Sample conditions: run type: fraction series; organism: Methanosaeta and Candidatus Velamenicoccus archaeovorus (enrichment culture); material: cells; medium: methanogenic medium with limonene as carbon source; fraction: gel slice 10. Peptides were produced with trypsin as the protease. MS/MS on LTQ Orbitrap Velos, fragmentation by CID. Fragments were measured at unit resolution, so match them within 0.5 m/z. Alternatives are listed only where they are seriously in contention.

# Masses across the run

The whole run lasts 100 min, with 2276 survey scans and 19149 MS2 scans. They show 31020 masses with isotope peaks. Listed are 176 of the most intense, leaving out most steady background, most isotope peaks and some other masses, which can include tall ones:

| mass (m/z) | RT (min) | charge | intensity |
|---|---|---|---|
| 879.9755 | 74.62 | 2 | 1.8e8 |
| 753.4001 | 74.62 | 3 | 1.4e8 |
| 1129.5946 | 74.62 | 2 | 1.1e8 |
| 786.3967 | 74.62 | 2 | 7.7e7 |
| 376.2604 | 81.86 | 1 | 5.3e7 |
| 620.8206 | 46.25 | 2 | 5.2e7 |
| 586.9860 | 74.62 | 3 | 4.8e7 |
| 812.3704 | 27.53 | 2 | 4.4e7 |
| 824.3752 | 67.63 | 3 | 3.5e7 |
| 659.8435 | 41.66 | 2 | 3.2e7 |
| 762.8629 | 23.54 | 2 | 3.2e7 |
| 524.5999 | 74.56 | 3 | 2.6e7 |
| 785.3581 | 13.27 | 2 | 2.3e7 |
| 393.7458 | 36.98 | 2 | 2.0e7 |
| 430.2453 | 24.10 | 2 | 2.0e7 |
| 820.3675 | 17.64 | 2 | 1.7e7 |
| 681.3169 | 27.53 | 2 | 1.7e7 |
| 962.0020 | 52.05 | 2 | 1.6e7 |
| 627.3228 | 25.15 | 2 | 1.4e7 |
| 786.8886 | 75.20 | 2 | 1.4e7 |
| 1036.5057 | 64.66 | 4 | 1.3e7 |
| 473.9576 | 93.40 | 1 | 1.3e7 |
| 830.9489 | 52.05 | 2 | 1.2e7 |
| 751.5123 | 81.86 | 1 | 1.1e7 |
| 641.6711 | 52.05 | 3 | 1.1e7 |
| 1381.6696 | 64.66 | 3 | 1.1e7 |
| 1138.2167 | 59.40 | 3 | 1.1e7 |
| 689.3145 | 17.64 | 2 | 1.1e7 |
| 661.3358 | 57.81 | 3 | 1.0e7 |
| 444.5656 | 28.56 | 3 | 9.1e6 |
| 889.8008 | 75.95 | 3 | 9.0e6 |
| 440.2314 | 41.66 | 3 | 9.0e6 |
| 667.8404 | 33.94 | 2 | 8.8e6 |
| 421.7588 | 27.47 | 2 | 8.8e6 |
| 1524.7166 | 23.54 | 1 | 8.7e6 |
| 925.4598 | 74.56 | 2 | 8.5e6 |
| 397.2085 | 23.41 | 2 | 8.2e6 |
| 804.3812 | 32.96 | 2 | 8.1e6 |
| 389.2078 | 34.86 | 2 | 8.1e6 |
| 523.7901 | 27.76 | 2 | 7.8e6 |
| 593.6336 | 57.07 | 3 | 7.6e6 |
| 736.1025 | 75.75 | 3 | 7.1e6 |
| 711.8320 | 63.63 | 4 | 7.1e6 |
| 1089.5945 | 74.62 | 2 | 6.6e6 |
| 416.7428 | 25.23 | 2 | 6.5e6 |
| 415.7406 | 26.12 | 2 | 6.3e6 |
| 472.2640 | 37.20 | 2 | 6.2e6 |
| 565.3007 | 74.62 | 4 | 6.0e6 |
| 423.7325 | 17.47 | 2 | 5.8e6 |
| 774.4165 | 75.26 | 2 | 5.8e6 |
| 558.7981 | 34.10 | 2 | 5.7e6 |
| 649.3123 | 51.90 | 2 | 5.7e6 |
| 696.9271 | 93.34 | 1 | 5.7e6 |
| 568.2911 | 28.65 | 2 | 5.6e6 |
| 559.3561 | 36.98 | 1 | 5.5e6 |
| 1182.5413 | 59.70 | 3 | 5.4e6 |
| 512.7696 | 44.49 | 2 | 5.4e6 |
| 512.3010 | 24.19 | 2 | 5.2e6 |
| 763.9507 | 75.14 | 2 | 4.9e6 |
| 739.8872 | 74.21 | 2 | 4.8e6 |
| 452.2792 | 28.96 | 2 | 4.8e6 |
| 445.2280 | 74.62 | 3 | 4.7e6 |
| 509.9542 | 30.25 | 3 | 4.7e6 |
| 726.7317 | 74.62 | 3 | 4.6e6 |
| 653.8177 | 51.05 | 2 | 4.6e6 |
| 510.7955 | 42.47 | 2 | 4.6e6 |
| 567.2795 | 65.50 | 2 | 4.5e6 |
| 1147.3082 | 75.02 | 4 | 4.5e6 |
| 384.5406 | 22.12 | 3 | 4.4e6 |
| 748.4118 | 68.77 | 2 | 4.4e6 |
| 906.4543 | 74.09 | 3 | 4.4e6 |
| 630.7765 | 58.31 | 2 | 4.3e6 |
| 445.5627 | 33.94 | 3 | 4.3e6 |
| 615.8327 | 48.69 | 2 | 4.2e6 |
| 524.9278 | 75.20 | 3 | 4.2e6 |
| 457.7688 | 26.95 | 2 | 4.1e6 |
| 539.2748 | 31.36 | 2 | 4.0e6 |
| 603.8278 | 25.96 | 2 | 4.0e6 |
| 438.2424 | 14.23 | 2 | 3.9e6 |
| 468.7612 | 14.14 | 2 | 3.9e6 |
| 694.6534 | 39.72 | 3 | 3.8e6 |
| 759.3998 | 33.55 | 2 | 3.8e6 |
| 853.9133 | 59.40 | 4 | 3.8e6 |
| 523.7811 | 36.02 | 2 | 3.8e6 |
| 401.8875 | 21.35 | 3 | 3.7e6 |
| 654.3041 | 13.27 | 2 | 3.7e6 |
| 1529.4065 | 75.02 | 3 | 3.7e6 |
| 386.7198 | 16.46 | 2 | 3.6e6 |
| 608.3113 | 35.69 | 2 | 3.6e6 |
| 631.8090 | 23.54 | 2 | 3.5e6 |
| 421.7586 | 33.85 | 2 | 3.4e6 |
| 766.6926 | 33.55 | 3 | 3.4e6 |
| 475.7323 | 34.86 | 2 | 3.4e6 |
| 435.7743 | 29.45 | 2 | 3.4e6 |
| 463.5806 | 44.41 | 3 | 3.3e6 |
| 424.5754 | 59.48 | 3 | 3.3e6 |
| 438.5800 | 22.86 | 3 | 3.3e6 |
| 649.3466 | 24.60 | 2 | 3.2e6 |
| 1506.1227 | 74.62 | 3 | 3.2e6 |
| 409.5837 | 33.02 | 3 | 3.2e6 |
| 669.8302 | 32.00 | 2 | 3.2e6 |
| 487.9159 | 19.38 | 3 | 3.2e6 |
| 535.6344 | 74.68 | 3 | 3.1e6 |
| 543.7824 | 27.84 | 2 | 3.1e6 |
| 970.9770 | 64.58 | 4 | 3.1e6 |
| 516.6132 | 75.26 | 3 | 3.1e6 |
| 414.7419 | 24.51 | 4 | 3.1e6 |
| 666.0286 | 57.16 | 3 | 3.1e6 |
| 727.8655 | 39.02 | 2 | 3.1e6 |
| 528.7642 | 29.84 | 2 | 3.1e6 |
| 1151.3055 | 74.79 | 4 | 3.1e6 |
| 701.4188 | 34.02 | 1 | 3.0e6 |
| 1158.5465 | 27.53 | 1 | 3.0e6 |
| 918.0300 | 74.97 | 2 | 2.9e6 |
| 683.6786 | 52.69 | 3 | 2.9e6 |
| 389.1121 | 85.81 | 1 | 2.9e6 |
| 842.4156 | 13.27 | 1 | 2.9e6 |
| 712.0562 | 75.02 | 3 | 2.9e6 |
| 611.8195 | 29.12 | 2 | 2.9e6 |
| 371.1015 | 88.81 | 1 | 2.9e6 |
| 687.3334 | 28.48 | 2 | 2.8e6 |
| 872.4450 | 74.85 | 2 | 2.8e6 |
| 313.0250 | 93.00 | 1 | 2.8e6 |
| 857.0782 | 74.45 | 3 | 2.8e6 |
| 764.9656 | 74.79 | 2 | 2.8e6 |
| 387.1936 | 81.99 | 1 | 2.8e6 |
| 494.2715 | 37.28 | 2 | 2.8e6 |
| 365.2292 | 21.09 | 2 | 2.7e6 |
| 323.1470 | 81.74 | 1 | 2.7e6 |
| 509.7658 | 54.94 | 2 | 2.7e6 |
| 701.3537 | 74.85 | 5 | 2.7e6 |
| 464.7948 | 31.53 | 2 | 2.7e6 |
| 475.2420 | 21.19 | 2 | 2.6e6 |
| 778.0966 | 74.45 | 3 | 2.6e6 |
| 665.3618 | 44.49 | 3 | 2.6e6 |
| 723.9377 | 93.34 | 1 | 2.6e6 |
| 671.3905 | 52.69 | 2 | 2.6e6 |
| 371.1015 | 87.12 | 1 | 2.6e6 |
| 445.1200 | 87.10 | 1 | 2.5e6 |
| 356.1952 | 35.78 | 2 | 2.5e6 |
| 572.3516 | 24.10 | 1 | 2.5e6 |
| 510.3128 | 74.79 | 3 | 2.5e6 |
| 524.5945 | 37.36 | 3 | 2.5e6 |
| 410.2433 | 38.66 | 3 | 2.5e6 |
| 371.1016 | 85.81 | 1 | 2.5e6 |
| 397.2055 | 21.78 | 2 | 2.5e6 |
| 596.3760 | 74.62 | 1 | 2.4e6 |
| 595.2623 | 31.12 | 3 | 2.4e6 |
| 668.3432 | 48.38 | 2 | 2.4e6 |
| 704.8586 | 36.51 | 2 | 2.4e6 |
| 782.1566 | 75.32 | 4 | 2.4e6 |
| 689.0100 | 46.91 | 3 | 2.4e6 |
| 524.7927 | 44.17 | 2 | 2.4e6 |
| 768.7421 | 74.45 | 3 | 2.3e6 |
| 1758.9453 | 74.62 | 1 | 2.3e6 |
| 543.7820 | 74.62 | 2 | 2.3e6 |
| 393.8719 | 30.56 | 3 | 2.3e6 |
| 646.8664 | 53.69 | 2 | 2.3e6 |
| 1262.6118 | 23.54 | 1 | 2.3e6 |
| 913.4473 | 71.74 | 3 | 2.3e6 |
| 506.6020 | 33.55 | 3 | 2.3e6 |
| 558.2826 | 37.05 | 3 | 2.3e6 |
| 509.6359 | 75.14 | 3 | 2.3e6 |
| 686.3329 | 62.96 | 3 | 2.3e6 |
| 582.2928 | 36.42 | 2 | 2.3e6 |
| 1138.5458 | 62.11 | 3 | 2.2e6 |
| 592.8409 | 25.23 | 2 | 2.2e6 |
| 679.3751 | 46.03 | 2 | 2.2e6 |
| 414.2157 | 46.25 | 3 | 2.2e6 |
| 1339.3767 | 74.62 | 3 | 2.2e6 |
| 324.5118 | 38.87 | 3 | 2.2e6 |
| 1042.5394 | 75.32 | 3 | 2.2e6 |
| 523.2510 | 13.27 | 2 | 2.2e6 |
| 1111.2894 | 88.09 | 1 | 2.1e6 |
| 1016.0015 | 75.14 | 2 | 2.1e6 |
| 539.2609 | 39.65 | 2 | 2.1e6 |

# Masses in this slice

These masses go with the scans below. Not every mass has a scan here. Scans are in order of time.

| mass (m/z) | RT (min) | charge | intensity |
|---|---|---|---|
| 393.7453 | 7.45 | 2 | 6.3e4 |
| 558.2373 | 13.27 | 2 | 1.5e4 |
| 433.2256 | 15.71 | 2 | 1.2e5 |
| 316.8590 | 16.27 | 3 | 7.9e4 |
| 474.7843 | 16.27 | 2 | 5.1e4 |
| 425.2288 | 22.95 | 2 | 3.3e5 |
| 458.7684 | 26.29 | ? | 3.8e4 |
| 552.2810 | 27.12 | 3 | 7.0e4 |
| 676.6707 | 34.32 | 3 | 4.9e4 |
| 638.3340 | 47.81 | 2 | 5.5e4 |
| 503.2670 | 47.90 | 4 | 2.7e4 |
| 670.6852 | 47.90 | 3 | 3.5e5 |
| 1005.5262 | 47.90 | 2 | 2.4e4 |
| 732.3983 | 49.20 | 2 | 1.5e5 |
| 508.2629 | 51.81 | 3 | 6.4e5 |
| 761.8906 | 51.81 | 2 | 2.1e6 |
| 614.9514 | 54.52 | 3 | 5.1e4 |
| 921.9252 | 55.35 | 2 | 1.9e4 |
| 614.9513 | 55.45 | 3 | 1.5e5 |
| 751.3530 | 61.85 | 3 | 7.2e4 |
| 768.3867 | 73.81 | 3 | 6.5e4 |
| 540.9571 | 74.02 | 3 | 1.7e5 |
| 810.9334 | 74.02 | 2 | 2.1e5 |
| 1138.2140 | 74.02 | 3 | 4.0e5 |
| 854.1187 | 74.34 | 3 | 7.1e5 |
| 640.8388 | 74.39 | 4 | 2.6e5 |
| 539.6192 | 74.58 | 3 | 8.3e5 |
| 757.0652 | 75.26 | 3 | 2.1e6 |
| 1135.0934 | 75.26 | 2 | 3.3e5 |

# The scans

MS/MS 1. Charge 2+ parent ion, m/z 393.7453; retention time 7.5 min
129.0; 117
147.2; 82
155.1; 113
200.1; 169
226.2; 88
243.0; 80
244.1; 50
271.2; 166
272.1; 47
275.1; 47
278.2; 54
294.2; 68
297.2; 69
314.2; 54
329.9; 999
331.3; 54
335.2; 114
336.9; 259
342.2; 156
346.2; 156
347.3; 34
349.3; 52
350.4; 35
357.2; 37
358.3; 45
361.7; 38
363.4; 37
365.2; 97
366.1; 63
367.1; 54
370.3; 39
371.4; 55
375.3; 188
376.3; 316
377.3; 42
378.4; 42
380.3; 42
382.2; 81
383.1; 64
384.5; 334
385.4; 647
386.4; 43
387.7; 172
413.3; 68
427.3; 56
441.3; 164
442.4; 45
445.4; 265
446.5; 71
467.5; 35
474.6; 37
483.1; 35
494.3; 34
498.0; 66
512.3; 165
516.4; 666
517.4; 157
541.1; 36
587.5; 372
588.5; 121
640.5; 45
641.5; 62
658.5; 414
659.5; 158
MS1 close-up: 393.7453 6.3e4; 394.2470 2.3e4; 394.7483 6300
Explained peaks: [(329.9, "y7^2+"), (516.4, "y5"), (658.5, "y7"), (587.5, "y6"), (384.5, "precursor-18^2+"), (445.4, "y4"), (200.1, "b2"), (271.2, "b3"), (659.5, "y7 isotope"), (517.4, "y5 isotope"), (342.2, "b4"), (588.5, "y6 isotope"), (147.2, "y1"), (446.5, "y4 isotope"), (641.5, "y7-17")]
Leading candidate: KAAALQGK (about even, 60%) or NGVLQKK (less likely, 10%) or KAAALGQK (less likely, 5%)

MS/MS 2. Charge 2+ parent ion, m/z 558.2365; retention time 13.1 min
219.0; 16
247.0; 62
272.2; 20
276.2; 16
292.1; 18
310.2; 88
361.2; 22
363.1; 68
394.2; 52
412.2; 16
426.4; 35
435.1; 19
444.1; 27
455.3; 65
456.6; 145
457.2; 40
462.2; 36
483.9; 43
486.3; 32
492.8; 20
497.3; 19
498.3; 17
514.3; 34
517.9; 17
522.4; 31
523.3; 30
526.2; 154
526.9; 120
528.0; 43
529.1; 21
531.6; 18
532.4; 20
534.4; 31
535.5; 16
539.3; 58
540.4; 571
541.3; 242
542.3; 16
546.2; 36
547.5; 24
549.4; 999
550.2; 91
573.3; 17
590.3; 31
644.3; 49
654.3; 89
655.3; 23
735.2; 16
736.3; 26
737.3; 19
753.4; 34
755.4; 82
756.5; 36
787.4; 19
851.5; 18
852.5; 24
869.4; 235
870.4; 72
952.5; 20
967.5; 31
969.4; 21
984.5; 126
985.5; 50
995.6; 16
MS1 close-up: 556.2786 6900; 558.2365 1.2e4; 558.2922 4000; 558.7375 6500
Explained peaks: [(549.4, "precursor-18^2+"), (869.4, "y7"), (526.2, "y4"), (984.5, "y8"), (654.3, "y5"), (755.4, "y6"), (870.4, "y7 isotope"), (363.1, "y3"), (247.0, "b2"), (985.5, "y8 isotope"), (462.2, "b4"), (756.5, "y6 isotope"), (753.4, "b6"), (590.3, "b5"), (444.1, "b4-18"), (736.3, "b6-17"), (655.3, "y5 isotope"), (361.2, "b3"), (969.4, "b8"), (492.8, "y8^2+"), (276.2, "y2")]
Leading candidate: MDNTQYSEK (almost certain, 99%)

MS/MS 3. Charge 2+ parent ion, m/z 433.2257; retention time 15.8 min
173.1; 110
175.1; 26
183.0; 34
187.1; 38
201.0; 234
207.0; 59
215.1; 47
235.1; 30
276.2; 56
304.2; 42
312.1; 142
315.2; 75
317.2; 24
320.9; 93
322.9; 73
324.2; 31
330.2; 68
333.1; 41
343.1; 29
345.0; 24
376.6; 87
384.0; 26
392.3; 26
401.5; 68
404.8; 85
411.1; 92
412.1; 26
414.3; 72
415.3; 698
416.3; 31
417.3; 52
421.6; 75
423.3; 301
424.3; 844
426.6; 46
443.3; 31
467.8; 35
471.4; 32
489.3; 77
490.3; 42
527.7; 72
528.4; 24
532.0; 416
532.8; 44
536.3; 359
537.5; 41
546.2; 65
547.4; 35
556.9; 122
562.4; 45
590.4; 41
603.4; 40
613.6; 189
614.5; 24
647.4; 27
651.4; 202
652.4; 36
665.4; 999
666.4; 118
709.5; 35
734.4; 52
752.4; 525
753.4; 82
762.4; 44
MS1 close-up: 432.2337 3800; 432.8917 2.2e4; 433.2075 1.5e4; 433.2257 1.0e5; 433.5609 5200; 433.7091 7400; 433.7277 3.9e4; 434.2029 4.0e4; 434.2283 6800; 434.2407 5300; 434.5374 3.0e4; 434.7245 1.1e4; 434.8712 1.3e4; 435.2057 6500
Explained peaks: [(665.4, "y5"), (424.3, "precursor-18^2+"), (752.4, "y6"), (536.3, "y4"), (423.3, "y3"), (201.0, "b2"), (312.1, "b3-18"), (666.4, "y5 isotope"), (173.1, "a2"), (376.6, "y6^2+"), (753.4, "y6 isotope"), (330.2, "b3"), (276.2, "y2"), (734.4, "y6-18"), (590.4, "b5"), (443.3, "b4"), (647.4, "y5-18"), (175.1, "y1")]
Leading candidate: ISEIM[Oxidation]TR (almost certain, 99%)

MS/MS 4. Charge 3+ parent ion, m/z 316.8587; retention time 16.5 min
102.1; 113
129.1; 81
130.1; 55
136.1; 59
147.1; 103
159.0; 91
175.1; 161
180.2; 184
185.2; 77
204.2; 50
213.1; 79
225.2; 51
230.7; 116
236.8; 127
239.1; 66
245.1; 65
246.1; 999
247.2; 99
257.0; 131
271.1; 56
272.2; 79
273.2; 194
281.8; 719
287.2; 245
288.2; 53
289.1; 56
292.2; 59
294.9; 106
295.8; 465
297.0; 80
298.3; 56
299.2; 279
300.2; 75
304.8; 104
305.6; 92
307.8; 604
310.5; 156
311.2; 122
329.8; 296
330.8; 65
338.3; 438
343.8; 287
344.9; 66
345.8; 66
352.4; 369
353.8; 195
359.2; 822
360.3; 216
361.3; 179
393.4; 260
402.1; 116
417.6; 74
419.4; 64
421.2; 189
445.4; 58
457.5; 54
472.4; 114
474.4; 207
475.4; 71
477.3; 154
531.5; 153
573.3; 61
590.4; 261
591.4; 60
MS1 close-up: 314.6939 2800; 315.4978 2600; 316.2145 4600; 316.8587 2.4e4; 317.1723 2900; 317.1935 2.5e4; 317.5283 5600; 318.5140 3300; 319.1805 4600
Explained peaks: [(246.1, "y2"), (359.2, "y3"), (295.8, "b5^2+"), (352.4, "b6^2+"), (590.4, "b5"), (393.4, "y7^2+"), (360.3, "y3 isotope"), (180.2, "y3^2+"), (175.1, "y1"), (477.3, "b4"), (236.8, "y4^2+"), (472.4, "y4"), (573.3, "b5-17"), (591.4, "b5 isotope"), (292.2, "b2")]
Leading candidate: YKGQLLAR (almost certain, 99%)

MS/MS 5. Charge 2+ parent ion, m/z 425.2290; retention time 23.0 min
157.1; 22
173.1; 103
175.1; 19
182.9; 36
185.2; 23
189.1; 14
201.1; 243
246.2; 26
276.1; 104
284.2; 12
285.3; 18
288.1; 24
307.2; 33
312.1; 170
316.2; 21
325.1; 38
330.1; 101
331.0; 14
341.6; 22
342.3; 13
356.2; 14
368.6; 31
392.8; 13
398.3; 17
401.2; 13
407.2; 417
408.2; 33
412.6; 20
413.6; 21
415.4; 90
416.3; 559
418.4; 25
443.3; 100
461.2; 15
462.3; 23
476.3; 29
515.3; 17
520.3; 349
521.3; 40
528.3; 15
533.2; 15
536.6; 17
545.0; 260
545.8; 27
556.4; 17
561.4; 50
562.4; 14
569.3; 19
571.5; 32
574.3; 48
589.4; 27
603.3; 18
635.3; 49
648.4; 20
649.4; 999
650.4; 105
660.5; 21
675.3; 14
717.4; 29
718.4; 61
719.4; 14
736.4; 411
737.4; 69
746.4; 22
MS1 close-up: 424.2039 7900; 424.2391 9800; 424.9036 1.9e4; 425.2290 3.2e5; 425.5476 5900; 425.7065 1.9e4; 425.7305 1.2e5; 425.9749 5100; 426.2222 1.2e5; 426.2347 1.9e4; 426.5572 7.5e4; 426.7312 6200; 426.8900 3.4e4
Compared with scan 3, the neutral mass is about 15.99 Da lighter. Shared peaks include scan 3's b2, b3, b4 and y2. Moved by the same mass: scan 3's b5 to 574.3, y3 to 407.2, y4 to 520.3, y5 to 649.4, y6 to 736.4.
Explained peaks: [(649.4, "y5"), (416.3, "precursor-18^2+"), (407.2, "y3"), (736.4, "y6"), (520.3, "y4"), (201.1, "b2"), (312.1, "b3-18"), (650.4, "y5 isotope"), (276.1, "y2"), (173.1, "a2"), (330.1, "b3"), (443.3, "b4"), (737.4, "y6 isotope"), (718.4, "y6-18"), (574.3, "b5"), (521.3, "y4 isotope"), (325.1, "y5^2+"), (408.2, "y3 isotope"), (157.1, "y1-18")]
Leading candidate: ISEIMTR (almost certain, 99%)

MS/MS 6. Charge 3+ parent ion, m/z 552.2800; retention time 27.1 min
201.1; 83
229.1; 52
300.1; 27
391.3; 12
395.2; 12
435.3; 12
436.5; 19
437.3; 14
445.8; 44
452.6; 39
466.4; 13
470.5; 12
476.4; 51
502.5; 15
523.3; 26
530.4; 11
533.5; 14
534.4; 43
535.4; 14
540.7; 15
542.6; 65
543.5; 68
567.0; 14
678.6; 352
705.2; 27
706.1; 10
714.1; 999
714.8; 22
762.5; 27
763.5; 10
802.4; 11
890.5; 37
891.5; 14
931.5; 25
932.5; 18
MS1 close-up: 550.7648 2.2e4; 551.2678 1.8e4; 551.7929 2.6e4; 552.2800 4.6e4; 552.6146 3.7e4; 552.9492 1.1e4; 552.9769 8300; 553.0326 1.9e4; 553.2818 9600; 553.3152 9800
Explained peaks: [(714.1, "y13^2+"), (678.6, "y12^2+"), (201.1, "a2"), (229.1, "b2"), (476.4, "y13^3+"), (452.6, "y12^3+"), (300.1, "b3"), (523.3, "y5")]
Leading candidate: DIAPIHTQQQGAGYR (highly likely, 90%)

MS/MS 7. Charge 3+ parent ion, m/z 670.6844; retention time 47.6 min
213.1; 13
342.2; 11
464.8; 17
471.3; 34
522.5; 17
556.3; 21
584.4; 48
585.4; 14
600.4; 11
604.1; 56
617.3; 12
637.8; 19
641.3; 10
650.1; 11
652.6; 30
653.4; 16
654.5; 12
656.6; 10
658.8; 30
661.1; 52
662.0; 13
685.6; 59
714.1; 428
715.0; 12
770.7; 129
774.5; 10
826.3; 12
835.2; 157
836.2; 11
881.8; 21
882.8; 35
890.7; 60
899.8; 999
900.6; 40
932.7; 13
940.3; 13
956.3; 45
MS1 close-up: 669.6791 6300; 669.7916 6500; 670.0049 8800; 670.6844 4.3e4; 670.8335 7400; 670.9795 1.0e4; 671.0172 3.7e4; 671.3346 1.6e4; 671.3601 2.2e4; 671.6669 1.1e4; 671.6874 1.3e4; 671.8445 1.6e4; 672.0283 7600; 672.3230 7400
Explained peaks: [(899.8, "y16^2+"), (714.1, "y13^2+"), (835.2, "y15^2+"), (770.7, "y14^2+"), (890.7, "y16-18^2+"), (685.6, "y12^2+"), (604.1, "y11^2+"), (584.4, "b5"), (956.3, "y17^2+"), (471.3, "b4"), (556.3, "a5"), (585.4, "b5 isotope")]
Leading candidate: VIEEIGYYDPSKTPASLK (almost certain, 99%)

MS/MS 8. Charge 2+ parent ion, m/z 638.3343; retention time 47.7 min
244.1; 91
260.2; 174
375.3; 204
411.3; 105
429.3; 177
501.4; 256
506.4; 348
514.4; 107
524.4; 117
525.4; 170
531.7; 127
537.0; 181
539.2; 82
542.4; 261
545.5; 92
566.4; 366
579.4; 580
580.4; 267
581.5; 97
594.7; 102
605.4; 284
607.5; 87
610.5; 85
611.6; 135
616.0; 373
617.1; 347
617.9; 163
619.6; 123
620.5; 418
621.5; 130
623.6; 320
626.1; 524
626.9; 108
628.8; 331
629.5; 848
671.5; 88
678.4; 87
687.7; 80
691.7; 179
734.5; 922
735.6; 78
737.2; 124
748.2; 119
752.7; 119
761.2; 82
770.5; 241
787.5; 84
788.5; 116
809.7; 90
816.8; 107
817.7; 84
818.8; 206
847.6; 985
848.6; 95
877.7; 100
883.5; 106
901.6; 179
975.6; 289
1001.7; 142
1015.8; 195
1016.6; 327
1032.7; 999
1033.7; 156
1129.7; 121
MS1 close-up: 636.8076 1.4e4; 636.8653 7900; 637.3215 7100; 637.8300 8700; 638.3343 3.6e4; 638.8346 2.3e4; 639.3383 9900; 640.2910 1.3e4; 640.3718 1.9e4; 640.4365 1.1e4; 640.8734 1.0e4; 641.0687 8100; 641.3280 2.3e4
Explained peaks: [(1032.7, "y9"), (847.6, "y7"), (734.5, "y6"), (629.5, "precursor-18^2+"), (566.4, "y10^2+"), (506.4, "y4"), (1016.6, "b10"), (975.6, "y8"), (605.4, "y5"), (542.4, "b6"), (770.5, "b8"), (375.3, "y3"), (901.6, "b9"), (429.3, "b5"), (260.2, "y2"), (525.4, "b6-17"), (1033.7, "y9 isotope"), (1129.7, "b11"), (524.4, "b6-18"), (514.4, "a6"), (883.5, "b9-18"), (411.3, "b5-18"), (848.6, "y7 isotope"), (244.1, "b3"), (671.5, "b7"), (735.6, "y6 isotope")]
Leading candidate: SGVGQIEVMDLK (almost certain, 99%)

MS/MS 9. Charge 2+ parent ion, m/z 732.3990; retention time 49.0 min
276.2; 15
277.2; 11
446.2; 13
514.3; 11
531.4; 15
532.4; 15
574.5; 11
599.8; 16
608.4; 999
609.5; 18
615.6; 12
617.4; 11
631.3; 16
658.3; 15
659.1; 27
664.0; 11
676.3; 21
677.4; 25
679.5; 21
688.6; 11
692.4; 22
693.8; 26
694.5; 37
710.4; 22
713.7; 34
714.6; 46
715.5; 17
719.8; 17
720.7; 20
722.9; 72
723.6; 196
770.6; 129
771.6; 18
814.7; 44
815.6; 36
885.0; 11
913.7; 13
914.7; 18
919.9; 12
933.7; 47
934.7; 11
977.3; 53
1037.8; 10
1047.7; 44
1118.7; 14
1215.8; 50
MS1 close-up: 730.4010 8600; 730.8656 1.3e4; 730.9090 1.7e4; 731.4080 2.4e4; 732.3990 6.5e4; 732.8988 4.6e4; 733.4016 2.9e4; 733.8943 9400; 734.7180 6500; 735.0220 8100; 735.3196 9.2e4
Explained peaks: no ion series assigned
Leading candidate: unassigned

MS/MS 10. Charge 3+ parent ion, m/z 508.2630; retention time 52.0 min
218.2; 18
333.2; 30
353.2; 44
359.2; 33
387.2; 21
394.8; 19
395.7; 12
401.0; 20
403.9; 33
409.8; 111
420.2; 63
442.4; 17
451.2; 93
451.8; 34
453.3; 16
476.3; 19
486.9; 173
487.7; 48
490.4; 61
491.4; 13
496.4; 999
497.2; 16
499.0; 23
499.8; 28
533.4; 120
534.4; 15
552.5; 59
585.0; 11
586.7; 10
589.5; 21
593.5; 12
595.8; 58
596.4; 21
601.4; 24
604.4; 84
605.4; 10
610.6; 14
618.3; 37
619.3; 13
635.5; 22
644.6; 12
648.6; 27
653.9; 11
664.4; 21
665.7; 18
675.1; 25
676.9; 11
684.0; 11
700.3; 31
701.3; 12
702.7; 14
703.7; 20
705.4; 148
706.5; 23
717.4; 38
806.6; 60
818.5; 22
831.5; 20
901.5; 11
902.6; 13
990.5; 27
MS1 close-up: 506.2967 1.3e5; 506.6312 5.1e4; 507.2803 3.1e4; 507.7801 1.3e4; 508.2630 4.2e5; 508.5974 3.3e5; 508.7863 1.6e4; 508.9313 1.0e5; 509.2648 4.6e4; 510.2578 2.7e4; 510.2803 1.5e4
Explained peaks: [(486.9, "b10-18^2+"), (705.4, "y7"), (533.4, "y5"), (409.8, "b8^2+"), (451.2, "b9-18^2+"), (604.4, "y6"), (420.2, "y4"), (806.6, "y8"), (552.5, "b11^2+"), (595.8, "b12^2+"), (353.2, "y7^2+"), (717.4, "b7"), (618.3, "b6"), (403.9, "y8^2+"), (333.2, "y3"), (990.5, "b10"), (706.5, "y7 isotope"), (818.5, "b8"), (534.4, "y5 isotope"), (619.3, "b6 isotope"), (605.4, "y6 isotope")]
Leading candidate: VGEFANVTTALSDAK (almost certain, 99%)

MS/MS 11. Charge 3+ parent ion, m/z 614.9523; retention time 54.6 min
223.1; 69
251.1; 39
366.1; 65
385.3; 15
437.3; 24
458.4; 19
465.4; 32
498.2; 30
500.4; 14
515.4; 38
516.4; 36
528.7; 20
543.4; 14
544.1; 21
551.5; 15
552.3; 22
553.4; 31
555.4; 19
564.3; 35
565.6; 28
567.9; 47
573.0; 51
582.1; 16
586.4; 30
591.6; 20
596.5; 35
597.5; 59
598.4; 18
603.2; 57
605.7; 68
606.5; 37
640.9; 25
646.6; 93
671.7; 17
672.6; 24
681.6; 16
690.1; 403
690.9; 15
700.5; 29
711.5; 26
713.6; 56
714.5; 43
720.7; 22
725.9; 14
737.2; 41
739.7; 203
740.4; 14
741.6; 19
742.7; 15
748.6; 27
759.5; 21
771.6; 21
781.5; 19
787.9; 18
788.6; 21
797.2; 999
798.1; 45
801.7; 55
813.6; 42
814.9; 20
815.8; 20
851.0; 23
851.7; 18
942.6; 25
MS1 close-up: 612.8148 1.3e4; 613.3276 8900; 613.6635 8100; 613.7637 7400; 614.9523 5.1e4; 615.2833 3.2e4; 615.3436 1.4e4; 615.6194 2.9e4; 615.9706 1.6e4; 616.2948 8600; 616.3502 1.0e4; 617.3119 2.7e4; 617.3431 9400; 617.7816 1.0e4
Explained peaks: [(797.2, "y14^2+"), (690.1, "y12^2+"), (739.7, "y13^2+"), (646.6, "y11^2+"), (223.1, "a2"), (366.1, "b3"), (573.0, "y10^2+"), (251.1, "b2"), (552.3, "b5")]
Leading candidate: SYDVSFIN[Deamidated]FNGTNAHR (about even, 45%) or SYDVSFINFN[Deamidated]GTNAHR (less likely, 30%) or SYDVSFINFNGTN[Deamidated]AHR (less likely, 20%)
The fragments leave the site open.

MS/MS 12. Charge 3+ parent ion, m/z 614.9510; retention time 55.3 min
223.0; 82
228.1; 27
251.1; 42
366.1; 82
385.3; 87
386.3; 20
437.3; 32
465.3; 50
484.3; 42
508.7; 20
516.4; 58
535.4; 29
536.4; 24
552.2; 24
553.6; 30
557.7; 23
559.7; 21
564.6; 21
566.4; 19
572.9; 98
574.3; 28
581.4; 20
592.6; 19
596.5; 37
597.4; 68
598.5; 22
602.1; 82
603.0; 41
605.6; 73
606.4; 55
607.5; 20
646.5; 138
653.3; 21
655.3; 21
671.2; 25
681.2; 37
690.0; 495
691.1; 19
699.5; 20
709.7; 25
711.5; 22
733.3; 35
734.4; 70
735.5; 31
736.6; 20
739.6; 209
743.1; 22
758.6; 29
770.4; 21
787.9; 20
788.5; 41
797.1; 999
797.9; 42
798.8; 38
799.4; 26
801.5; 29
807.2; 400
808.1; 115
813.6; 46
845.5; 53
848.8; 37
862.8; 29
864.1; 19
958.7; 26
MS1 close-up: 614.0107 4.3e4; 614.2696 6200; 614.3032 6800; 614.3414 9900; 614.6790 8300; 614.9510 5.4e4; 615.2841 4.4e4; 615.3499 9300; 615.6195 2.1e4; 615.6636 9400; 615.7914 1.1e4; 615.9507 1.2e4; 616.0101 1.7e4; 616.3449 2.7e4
Explained peaks: [(797.1, "y14^2+"), (690.0, "y12^2+"), (739.6, "y13^2+"), (646.5, "y11^2+"), (572.9, "y10^2+"), (366.1, "b3"), (223.0, "a2"), (516.4, "y9^2+"), (465.3, "b4"), (251.1, "b2"), (552.2, "b5"), (655.3, "y6"), (770.4, "y7")]
Leading candidate: SYDVSFINFN[Deamidated]GTNAHR (highly likely, 90%) or SYDVSFIN[Deamidated]FNGTNAHR (less likely, 5%)
The fragments leave the site open.

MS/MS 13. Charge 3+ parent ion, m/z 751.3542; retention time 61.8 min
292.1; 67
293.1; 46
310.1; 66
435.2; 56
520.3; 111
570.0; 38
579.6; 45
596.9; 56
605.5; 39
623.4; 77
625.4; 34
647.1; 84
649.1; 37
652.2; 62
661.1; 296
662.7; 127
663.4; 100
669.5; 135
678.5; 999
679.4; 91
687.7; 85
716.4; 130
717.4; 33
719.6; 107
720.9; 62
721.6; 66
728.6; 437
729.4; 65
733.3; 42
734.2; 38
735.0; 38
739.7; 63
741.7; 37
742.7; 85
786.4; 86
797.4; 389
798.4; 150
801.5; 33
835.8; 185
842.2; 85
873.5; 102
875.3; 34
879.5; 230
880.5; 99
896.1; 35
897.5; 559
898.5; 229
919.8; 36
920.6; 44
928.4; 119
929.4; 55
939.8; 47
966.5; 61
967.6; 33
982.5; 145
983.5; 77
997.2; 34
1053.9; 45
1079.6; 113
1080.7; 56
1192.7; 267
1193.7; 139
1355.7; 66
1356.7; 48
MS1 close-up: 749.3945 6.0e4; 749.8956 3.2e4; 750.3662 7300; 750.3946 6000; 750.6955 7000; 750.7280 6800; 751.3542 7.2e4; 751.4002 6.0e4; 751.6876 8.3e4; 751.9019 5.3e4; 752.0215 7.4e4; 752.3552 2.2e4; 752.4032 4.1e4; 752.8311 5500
Explained peaks: [(678.5, "y12^2+"), (897.5, "b8"), (728.6, "b13^2+"), (797.4, "y7"), (879.5, "b8-18"), (898.5, "b8 isotope"), (798.4, "y7 isotope"), (669.5, "y12-18^2+"), (662.7, "b12^2+"), (928.4, "y8"), (719.6, "b13-18^2+"), (1355.7, "y12"), (929.4, "y8 isotope"), (1356.7, "y12 isotope"), (570.0, "b11^2+"), (896.1, "b16^2+"), (625.4, "y5"), (997.2, "b18^2+")]
Leading candidate: GSIQNHFIPSGWMGDYSDLK (almost certain, 99%)

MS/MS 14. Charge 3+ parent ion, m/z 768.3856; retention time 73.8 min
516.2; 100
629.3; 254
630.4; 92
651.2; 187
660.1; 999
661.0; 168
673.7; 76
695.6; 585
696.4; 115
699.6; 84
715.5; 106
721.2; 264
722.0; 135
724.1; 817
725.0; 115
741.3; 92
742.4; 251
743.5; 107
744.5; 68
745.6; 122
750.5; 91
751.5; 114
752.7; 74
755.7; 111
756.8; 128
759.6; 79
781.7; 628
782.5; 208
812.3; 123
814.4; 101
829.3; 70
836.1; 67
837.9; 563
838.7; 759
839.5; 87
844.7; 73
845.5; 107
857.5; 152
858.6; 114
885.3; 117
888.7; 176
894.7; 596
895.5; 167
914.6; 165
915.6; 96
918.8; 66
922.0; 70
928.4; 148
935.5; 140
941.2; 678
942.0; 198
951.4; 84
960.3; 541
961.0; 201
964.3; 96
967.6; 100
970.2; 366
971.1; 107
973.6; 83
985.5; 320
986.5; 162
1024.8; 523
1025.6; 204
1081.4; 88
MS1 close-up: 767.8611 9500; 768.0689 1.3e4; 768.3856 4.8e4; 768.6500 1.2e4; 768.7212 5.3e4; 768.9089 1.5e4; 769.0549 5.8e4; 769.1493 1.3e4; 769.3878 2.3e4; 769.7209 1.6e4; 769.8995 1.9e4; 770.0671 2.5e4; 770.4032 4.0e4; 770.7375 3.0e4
Explained peaks: [(660.1, "y11^2+"), (724.1, "y13^2+"), (781.7, "y14^2+"), (894.7, "y16^2+"), (695.6, "y12^2+"), (837.9, "y15^2+"), (960.3, "y17^2+"), (1024.8, "y18^2+"), (985.5, "b10"), (629.3, "b6"), (742.4, "b7"), (986.5, "b10 isotope"), (857.5, "b8"), (745.6, "b15^2+"), (743.5, "b7 isotope"), (814.4, "y6"), (516.2, "b5"), (630.4, "b6 isotope")]
Leading candidate: AAIEMLLDGAPHGNVYSFLER (almost certain, 99%)

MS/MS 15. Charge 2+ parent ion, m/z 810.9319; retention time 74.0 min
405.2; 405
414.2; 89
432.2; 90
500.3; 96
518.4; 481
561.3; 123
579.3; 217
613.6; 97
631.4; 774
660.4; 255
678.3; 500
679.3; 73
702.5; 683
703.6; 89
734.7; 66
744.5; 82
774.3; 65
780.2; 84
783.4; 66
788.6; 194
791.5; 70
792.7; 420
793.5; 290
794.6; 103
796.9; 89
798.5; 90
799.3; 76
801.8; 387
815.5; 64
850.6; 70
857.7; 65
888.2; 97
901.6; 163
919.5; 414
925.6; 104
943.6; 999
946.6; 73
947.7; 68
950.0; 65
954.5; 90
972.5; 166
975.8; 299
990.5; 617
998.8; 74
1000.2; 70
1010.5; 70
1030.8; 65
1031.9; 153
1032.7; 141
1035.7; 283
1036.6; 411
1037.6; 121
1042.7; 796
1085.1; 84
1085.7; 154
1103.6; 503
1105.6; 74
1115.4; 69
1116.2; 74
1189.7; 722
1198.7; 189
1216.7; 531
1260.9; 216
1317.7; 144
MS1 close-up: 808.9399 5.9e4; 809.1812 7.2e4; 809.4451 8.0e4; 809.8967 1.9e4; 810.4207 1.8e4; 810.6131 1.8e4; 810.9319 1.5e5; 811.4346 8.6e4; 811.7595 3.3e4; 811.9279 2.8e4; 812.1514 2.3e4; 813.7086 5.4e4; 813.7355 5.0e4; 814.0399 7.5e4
Explained peaks: [(943.6, "y8"), (1042.7, "y9"), (631.4, "y5"), (1189.7, "y10"), (702.5, "y6"), (990.5, "b10"), (1216.7, "b12"), (1103.6, "b11"), (678.3, "b7"), (518.4, "y4"), (919.5, "b9"), (405.2, "y3"), (801.8, "precursor-18^2+"), (660.4, "b7-18"), (579.3, "b6"), (1260.9, "y11"), (1198.7, "b12-18"), (972.5, "b10-18"), (901.6, "b9-18"), (1085.7, "b11-18"), (1317.7, "b13"), (561.3, "b6-18"), (925.6, "y8-18"), (500.3, "y4-18"), (798.5, "y7-17"), (432.2, "b5"), (703.6, "y6 isotope"), (414.2, "b5-18"), (679.3, "b7 isotope"), (815.5, "y7")]
Leading candidate: DTGSAFVQIALLTER (almost certain, 99%)

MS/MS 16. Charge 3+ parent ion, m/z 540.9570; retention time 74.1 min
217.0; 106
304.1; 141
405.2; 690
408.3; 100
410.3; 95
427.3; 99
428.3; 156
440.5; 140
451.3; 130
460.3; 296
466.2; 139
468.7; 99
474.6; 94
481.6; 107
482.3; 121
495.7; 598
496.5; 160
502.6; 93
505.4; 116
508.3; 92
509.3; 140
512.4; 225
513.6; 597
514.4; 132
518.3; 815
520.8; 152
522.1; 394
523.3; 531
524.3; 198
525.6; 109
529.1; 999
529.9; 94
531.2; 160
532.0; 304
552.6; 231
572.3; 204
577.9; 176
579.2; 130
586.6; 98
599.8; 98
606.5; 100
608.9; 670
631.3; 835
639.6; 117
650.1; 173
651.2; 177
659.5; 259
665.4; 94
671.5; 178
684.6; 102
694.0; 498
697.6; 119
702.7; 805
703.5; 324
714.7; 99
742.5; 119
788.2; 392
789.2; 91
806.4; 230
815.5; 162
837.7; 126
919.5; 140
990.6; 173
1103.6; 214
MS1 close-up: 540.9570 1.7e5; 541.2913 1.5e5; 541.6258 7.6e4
Same neutral mass as scan 15, in a different charge state and at about the same time. Recurring here: scan 15's b6, b9, b10, b11, y3, y4, y5 and y7.
Explained peaks: [(631.3, "y5"), (518.3, "y4"), (702.7, "y13^2+"), (405.2, "y3"), (608.9, "b12^2+"), (495.7, "b10^2+"), (522.1, "y9^2+"), (460.3, "b9^2+"), (659.5, "b13^2+"), (552.6, "b11^2+"), (806.4, "b8"), (1103.6, "b11"), (990.6, "b10"), (815.5, "y7"), (304.1, "y2"), (919.5, "b9"), (579.2, "b6"), (451.3, "b9-18^2+"), (217.0, "b2"), (408.3, "y7^2+")]
Leading candidate: DTGSAFVQIALLTER (almost certain, 99%)

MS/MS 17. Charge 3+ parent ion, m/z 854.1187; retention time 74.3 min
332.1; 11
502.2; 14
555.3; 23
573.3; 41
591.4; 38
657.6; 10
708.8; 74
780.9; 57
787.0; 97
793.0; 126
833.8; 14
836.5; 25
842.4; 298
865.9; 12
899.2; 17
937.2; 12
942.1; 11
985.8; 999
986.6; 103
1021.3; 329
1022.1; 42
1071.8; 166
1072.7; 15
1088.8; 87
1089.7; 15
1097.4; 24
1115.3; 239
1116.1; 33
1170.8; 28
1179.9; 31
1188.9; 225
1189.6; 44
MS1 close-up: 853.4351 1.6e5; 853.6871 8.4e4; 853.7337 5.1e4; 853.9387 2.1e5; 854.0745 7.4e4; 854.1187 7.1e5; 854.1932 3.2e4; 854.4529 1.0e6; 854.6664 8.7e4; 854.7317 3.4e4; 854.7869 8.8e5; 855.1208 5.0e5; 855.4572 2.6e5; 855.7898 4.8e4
Explained peaks: [(985.8, "y17^2+"), (1021.3, "y18^2+"), (842.4, "b16-18^2+"), (1115.3, "b11"), (1188.9, "y21^2+"), (1071.8, "y19^2+"), (793.0, "y21^3+"), (573.3, "b6-18"), (1116.1, "b11 isotope"), (1097.4, "b11-18")]
Leading candidate: ALFSTAPSLVQEAEEKEIEDLIK (highly likely, 90%)

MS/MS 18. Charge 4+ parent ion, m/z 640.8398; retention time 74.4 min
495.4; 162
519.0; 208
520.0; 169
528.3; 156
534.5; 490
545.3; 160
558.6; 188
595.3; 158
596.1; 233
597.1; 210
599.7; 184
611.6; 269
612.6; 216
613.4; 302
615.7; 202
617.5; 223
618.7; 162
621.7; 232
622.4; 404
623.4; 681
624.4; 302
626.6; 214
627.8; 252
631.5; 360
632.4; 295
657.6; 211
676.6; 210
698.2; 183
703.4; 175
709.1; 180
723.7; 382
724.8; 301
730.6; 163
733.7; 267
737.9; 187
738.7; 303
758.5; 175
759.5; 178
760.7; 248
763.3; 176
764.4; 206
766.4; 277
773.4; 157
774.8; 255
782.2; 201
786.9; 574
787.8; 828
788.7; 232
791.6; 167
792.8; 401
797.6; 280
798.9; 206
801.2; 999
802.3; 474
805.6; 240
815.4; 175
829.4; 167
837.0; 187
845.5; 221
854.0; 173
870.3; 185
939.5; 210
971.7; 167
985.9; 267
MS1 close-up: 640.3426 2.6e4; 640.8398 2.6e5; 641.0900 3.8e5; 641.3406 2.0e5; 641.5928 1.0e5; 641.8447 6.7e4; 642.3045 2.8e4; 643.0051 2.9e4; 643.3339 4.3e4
Explained peaks: [(787.8, "y13^2+ or b15^2+"), (792.8, "y21^3+"), (723.7, "y12^2+"), (617.5, "y5"), (837.0, "y14^2+"), (730.6, "y6")]
Leading candidate: ALFSTAPSLVQEAEEKEIEDLIK (almost certain, 99%)

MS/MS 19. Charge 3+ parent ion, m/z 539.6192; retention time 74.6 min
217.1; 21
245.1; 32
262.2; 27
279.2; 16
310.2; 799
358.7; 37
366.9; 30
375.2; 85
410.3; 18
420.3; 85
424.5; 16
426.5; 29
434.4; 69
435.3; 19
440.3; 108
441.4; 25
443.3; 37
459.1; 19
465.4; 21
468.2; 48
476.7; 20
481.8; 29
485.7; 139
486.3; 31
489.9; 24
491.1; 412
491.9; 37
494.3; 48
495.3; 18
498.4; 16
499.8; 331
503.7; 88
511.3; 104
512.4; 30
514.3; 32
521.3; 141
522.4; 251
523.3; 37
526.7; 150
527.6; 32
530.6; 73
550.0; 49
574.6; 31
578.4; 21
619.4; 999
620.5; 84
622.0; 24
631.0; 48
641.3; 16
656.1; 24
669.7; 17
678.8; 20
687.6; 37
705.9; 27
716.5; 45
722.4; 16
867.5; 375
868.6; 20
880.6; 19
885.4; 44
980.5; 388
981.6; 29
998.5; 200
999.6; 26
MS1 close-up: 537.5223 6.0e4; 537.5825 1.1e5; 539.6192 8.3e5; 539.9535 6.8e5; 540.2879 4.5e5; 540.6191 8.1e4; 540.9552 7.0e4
Explained peaks: [(619.4, "y5"), (310.2, "y5^2+"), (980.5, "b8-18"), (867.5, "b7-18"), (499.8, "b8^2+"), (522.4, "y4"), (998.5, "b8"), (375.2, "y3"), (620.5, "y5 isotope"), (631.0, "y10^2+"), (885.4, "b7"), (687.6, "y11^2+"), (443.3, "b7^2+"), (523.3, "y4 isotope"), (245.1, "y2-17"), (366.9, "y6^2+"), (981.6, "b8-18 isotope"), (262.2, "y2"), (999.6, "b8 isotope"), (868.6, "b7-18 isotope"), (722.4, "b6")]
Leading candidate: ENLLHDYLPFLSR (almost certain, 99%)

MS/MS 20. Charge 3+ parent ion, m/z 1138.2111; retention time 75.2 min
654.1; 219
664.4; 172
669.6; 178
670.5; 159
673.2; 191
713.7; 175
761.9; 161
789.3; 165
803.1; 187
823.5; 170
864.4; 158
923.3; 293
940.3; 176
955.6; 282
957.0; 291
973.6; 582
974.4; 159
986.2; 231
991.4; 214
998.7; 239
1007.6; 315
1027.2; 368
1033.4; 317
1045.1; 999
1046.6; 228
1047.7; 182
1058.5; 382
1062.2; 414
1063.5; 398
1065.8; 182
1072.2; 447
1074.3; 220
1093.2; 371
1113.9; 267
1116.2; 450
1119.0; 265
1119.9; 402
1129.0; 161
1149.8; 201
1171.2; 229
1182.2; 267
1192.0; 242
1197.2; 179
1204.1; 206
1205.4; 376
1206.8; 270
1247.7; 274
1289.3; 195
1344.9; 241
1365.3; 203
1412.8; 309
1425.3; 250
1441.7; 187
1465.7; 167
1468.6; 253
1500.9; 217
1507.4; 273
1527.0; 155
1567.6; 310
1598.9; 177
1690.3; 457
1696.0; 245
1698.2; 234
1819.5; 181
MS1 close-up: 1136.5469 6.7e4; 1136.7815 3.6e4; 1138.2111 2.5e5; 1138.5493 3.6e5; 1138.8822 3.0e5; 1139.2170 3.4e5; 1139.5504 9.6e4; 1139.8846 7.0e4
Explained peaks: no ion series assigned
Leading candidate: unidentified

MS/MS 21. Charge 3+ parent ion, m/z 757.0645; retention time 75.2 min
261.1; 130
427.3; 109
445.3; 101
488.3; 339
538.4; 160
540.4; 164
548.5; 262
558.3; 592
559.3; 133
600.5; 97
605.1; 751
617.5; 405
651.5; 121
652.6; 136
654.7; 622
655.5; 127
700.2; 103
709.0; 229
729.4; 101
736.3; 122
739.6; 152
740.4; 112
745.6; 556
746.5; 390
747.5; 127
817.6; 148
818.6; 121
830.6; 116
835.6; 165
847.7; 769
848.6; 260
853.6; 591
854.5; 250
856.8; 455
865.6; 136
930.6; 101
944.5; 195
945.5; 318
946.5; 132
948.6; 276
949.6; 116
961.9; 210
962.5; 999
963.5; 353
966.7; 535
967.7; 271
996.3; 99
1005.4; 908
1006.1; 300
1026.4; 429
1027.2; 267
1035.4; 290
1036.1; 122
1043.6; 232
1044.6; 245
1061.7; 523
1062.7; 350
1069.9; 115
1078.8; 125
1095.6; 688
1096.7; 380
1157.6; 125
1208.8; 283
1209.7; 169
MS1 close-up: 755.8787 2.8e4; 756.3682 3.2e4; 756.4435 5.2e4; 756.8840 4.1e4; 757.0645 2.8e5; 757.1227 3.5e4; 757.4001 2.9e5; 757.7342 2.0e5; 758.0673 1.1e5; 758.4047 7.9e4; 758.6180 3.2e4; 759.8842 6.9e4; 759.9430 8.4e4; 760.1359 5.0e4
Explained peaks: [(962.5, "y8"), (1005.4, "b18^2+"), (847.7, "y7"), (605.1, "b11^2+"), (1095.6, "b10"), (654.7, "b12^2+"), (558.3, "b5"), (853.6, "b8"), (966.7, "b9"), (1061.7, "y9"), (856.8, "y15^2+"), (617.5, "y5"), (746.5, "y6"), (1096.7, "b10 isotope"), (963.5, "y8 isotope"), (1062.7, "y9 isotope"), (488.3, "y4"), (945.5, "y8-17"), (1035.4, "y18^2+"), (1208.8, "b11"), (948.6, "b9-18 or b17^2+"), (967.7, "b9 isotope"), (548.5, "b10^2+"), (848.6, "y7 isotope"), (854.5, "b8 isotope"), (1044.6, "y9-17"), (1043.6, "y9-18"), (709.0, "y12^2+"), (944.5, "y8-18"), (1209.7, "b11 isotope"), (835.6, "b8-18"), (540.4, "b5-18"), (652.6, "y11^2+"), (559.3, "b5 isotope"), (946.5, "y8-17 isotope"), (261.1, "y2"), (747.5, "y6 isotope"), (1078.8, "y19^2+"), (1157.6, "y10-17"), (427.3, "b4-18"), (729.4, "y6-17"), (445.3, "b4"), (996.3, "b18-18^2+")]
Leading candidate: LSEDLPVVIEIVDTEENLNK (almost certain, 99%)

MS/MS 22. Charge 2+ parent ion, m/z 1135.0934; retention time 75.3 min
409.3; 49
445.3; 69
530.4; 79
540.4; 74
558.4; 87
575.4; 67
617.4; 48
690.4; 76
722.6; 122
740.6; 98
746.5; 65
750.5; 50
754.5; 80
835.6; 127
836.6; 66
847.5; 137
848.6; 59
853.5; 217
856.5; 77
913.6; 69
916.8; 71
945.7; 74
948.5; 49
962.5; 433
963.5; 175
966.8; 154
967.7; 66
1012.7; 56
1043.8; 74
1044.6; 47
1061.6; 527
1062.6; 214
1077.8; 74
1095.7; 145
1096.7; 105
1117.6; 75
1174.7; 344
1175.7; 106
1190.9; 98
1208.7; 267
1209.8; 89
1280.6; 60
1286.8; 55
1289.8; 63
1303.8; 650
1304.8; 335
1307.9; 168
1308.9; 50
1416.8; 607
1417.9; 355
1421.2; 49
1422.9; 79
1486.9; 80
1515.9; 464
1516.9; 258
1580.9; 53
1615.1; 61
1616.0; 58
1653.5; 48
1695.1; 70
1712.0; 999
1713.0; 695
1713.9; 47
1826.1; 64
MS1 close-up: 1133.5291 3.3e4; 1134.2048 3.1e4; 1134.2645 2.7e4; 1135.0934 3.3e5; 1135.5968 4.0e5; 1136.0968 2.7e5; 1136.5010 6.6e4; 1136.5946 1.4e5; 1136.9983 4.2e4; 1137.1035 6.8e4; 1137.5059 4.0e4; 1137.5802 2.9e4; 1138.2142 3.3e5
The same neutral mass as scan 21, in a different charge state and at about the same time. Recurring here: that scan's b10, b11, y5, y6, y7, y8, y9 and y15^2+.
Explained peaks: [(1712.0, "y15"), (1713.0, "y15 isotope"), (1303.8, "y11"), (1416.8, "y12"), (1061.6, "y9"), (1515.9, "y13"), (962.5, "y8"), (1417.9, "y12 isotope"), (1174.7, "y10"), (1304.8, "y11 isotope"), (1208.7, "b11"), (1516.9, "y13 isotope"), (853.5, "b8"), (1062.6, "y9 isotope"), (963.5, "y8 isotope"), (1307.9, "b12"), (966.8, "b9"), (1095.7, "b10"), (847.5, "y7"), (835.6, "b8-18"), (1175.7, "y10 isotope"), (1096.7, "b10 isotope"), (1190.9, "b11-18"), (1209.8, "b11 isotope"), (558.4, "b5"), (754.5, "b7"), (1422.9, "b13"), (530.4, "a5"), (856.5, "y15^2+"), (540.4, "b5-18"), (1695.1, "y15-17"), (445.3, "b4"), (967.7, "b9 isotope"), (746.5, "y6"), (1289.8, "b12-18"), (848.6, "y7 isotope"), (1286.8, "y11-17"), (1308.9, "b12 isotope"), (617.4, "y5")]
Leading candidate: LSEDLPVVIEIVDTEENLNK (almost certain, 99%)

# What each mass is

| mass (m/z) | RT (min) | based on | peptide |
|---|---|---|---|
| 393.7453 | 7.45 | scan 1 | KAAALQGK (uncertain) |
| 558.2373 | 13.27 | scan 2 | MDNTQYSEK |
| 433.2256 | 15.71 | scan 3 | ISEIM[Oxidation]TR |
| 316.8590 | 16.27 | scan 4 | YKGQLLAR |
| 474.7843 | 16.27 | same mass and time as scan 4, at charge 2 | YKGQLLAR |
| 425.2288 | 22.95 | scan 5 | ISEIMTR |
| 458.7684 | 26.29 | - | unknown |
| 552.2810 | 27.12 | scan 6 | DIAPIHTQQQGAGYR |
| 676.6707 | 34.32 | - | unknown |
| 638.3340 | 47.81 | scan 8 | SGVGQIEVMDLK |
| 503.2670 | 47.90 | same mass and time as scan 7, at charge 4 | VIEEIGYYDPSKTPASLK |
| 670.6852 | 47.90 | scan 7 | VIEEIGYYDPSKTPASLK |
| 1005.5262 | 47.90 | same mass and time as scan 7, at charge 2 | VIEEIGYYDPSKTPASLK |
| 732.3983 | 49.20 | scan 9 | unknown |
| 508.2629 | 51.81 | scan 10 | VGEFANVTTALSDAK |
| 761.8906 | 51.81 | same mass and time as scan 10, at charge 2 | VGEFANVTTALSDAK |
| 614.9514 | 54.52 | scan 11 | SYDVSFIN[Deamidated]FNGTNAHR (site uncertain) |
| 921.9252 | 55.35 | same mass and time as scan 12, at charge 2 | SYDVSFINFN[Deamidated]GTNAHR (site uncertain) |
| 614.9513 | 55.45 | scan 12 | SYDVSFINFN[Deamidated]GTNAHR (site uncertain) |
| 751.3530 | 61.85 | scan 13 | GSIQNHFIPSGWMGDYSDLK |
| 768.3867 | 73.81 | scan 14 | AAIEMLLDGAPHGNVYSFLER |
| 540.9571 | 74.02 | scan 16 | DTGSAFVQIALLTER |
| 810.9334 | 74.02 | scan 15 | DTGSAFVQIALLTER |
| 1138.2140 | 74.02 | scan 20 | unknown |
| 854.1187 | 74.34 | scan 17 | ALFSTAPSLVQEAEEKEIEDLIK |
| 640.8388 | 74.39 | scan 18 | ALFSTAPSLVQEAEEKEIEDLIK |
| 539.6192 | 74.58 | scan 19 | ENLLHDYLPFLSR |
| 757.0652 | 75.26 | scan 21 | LSEDLPVVIEIVDTEENLNK |
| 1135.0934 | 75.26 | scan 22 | LSEDLPVVIEIVDTEENLNK |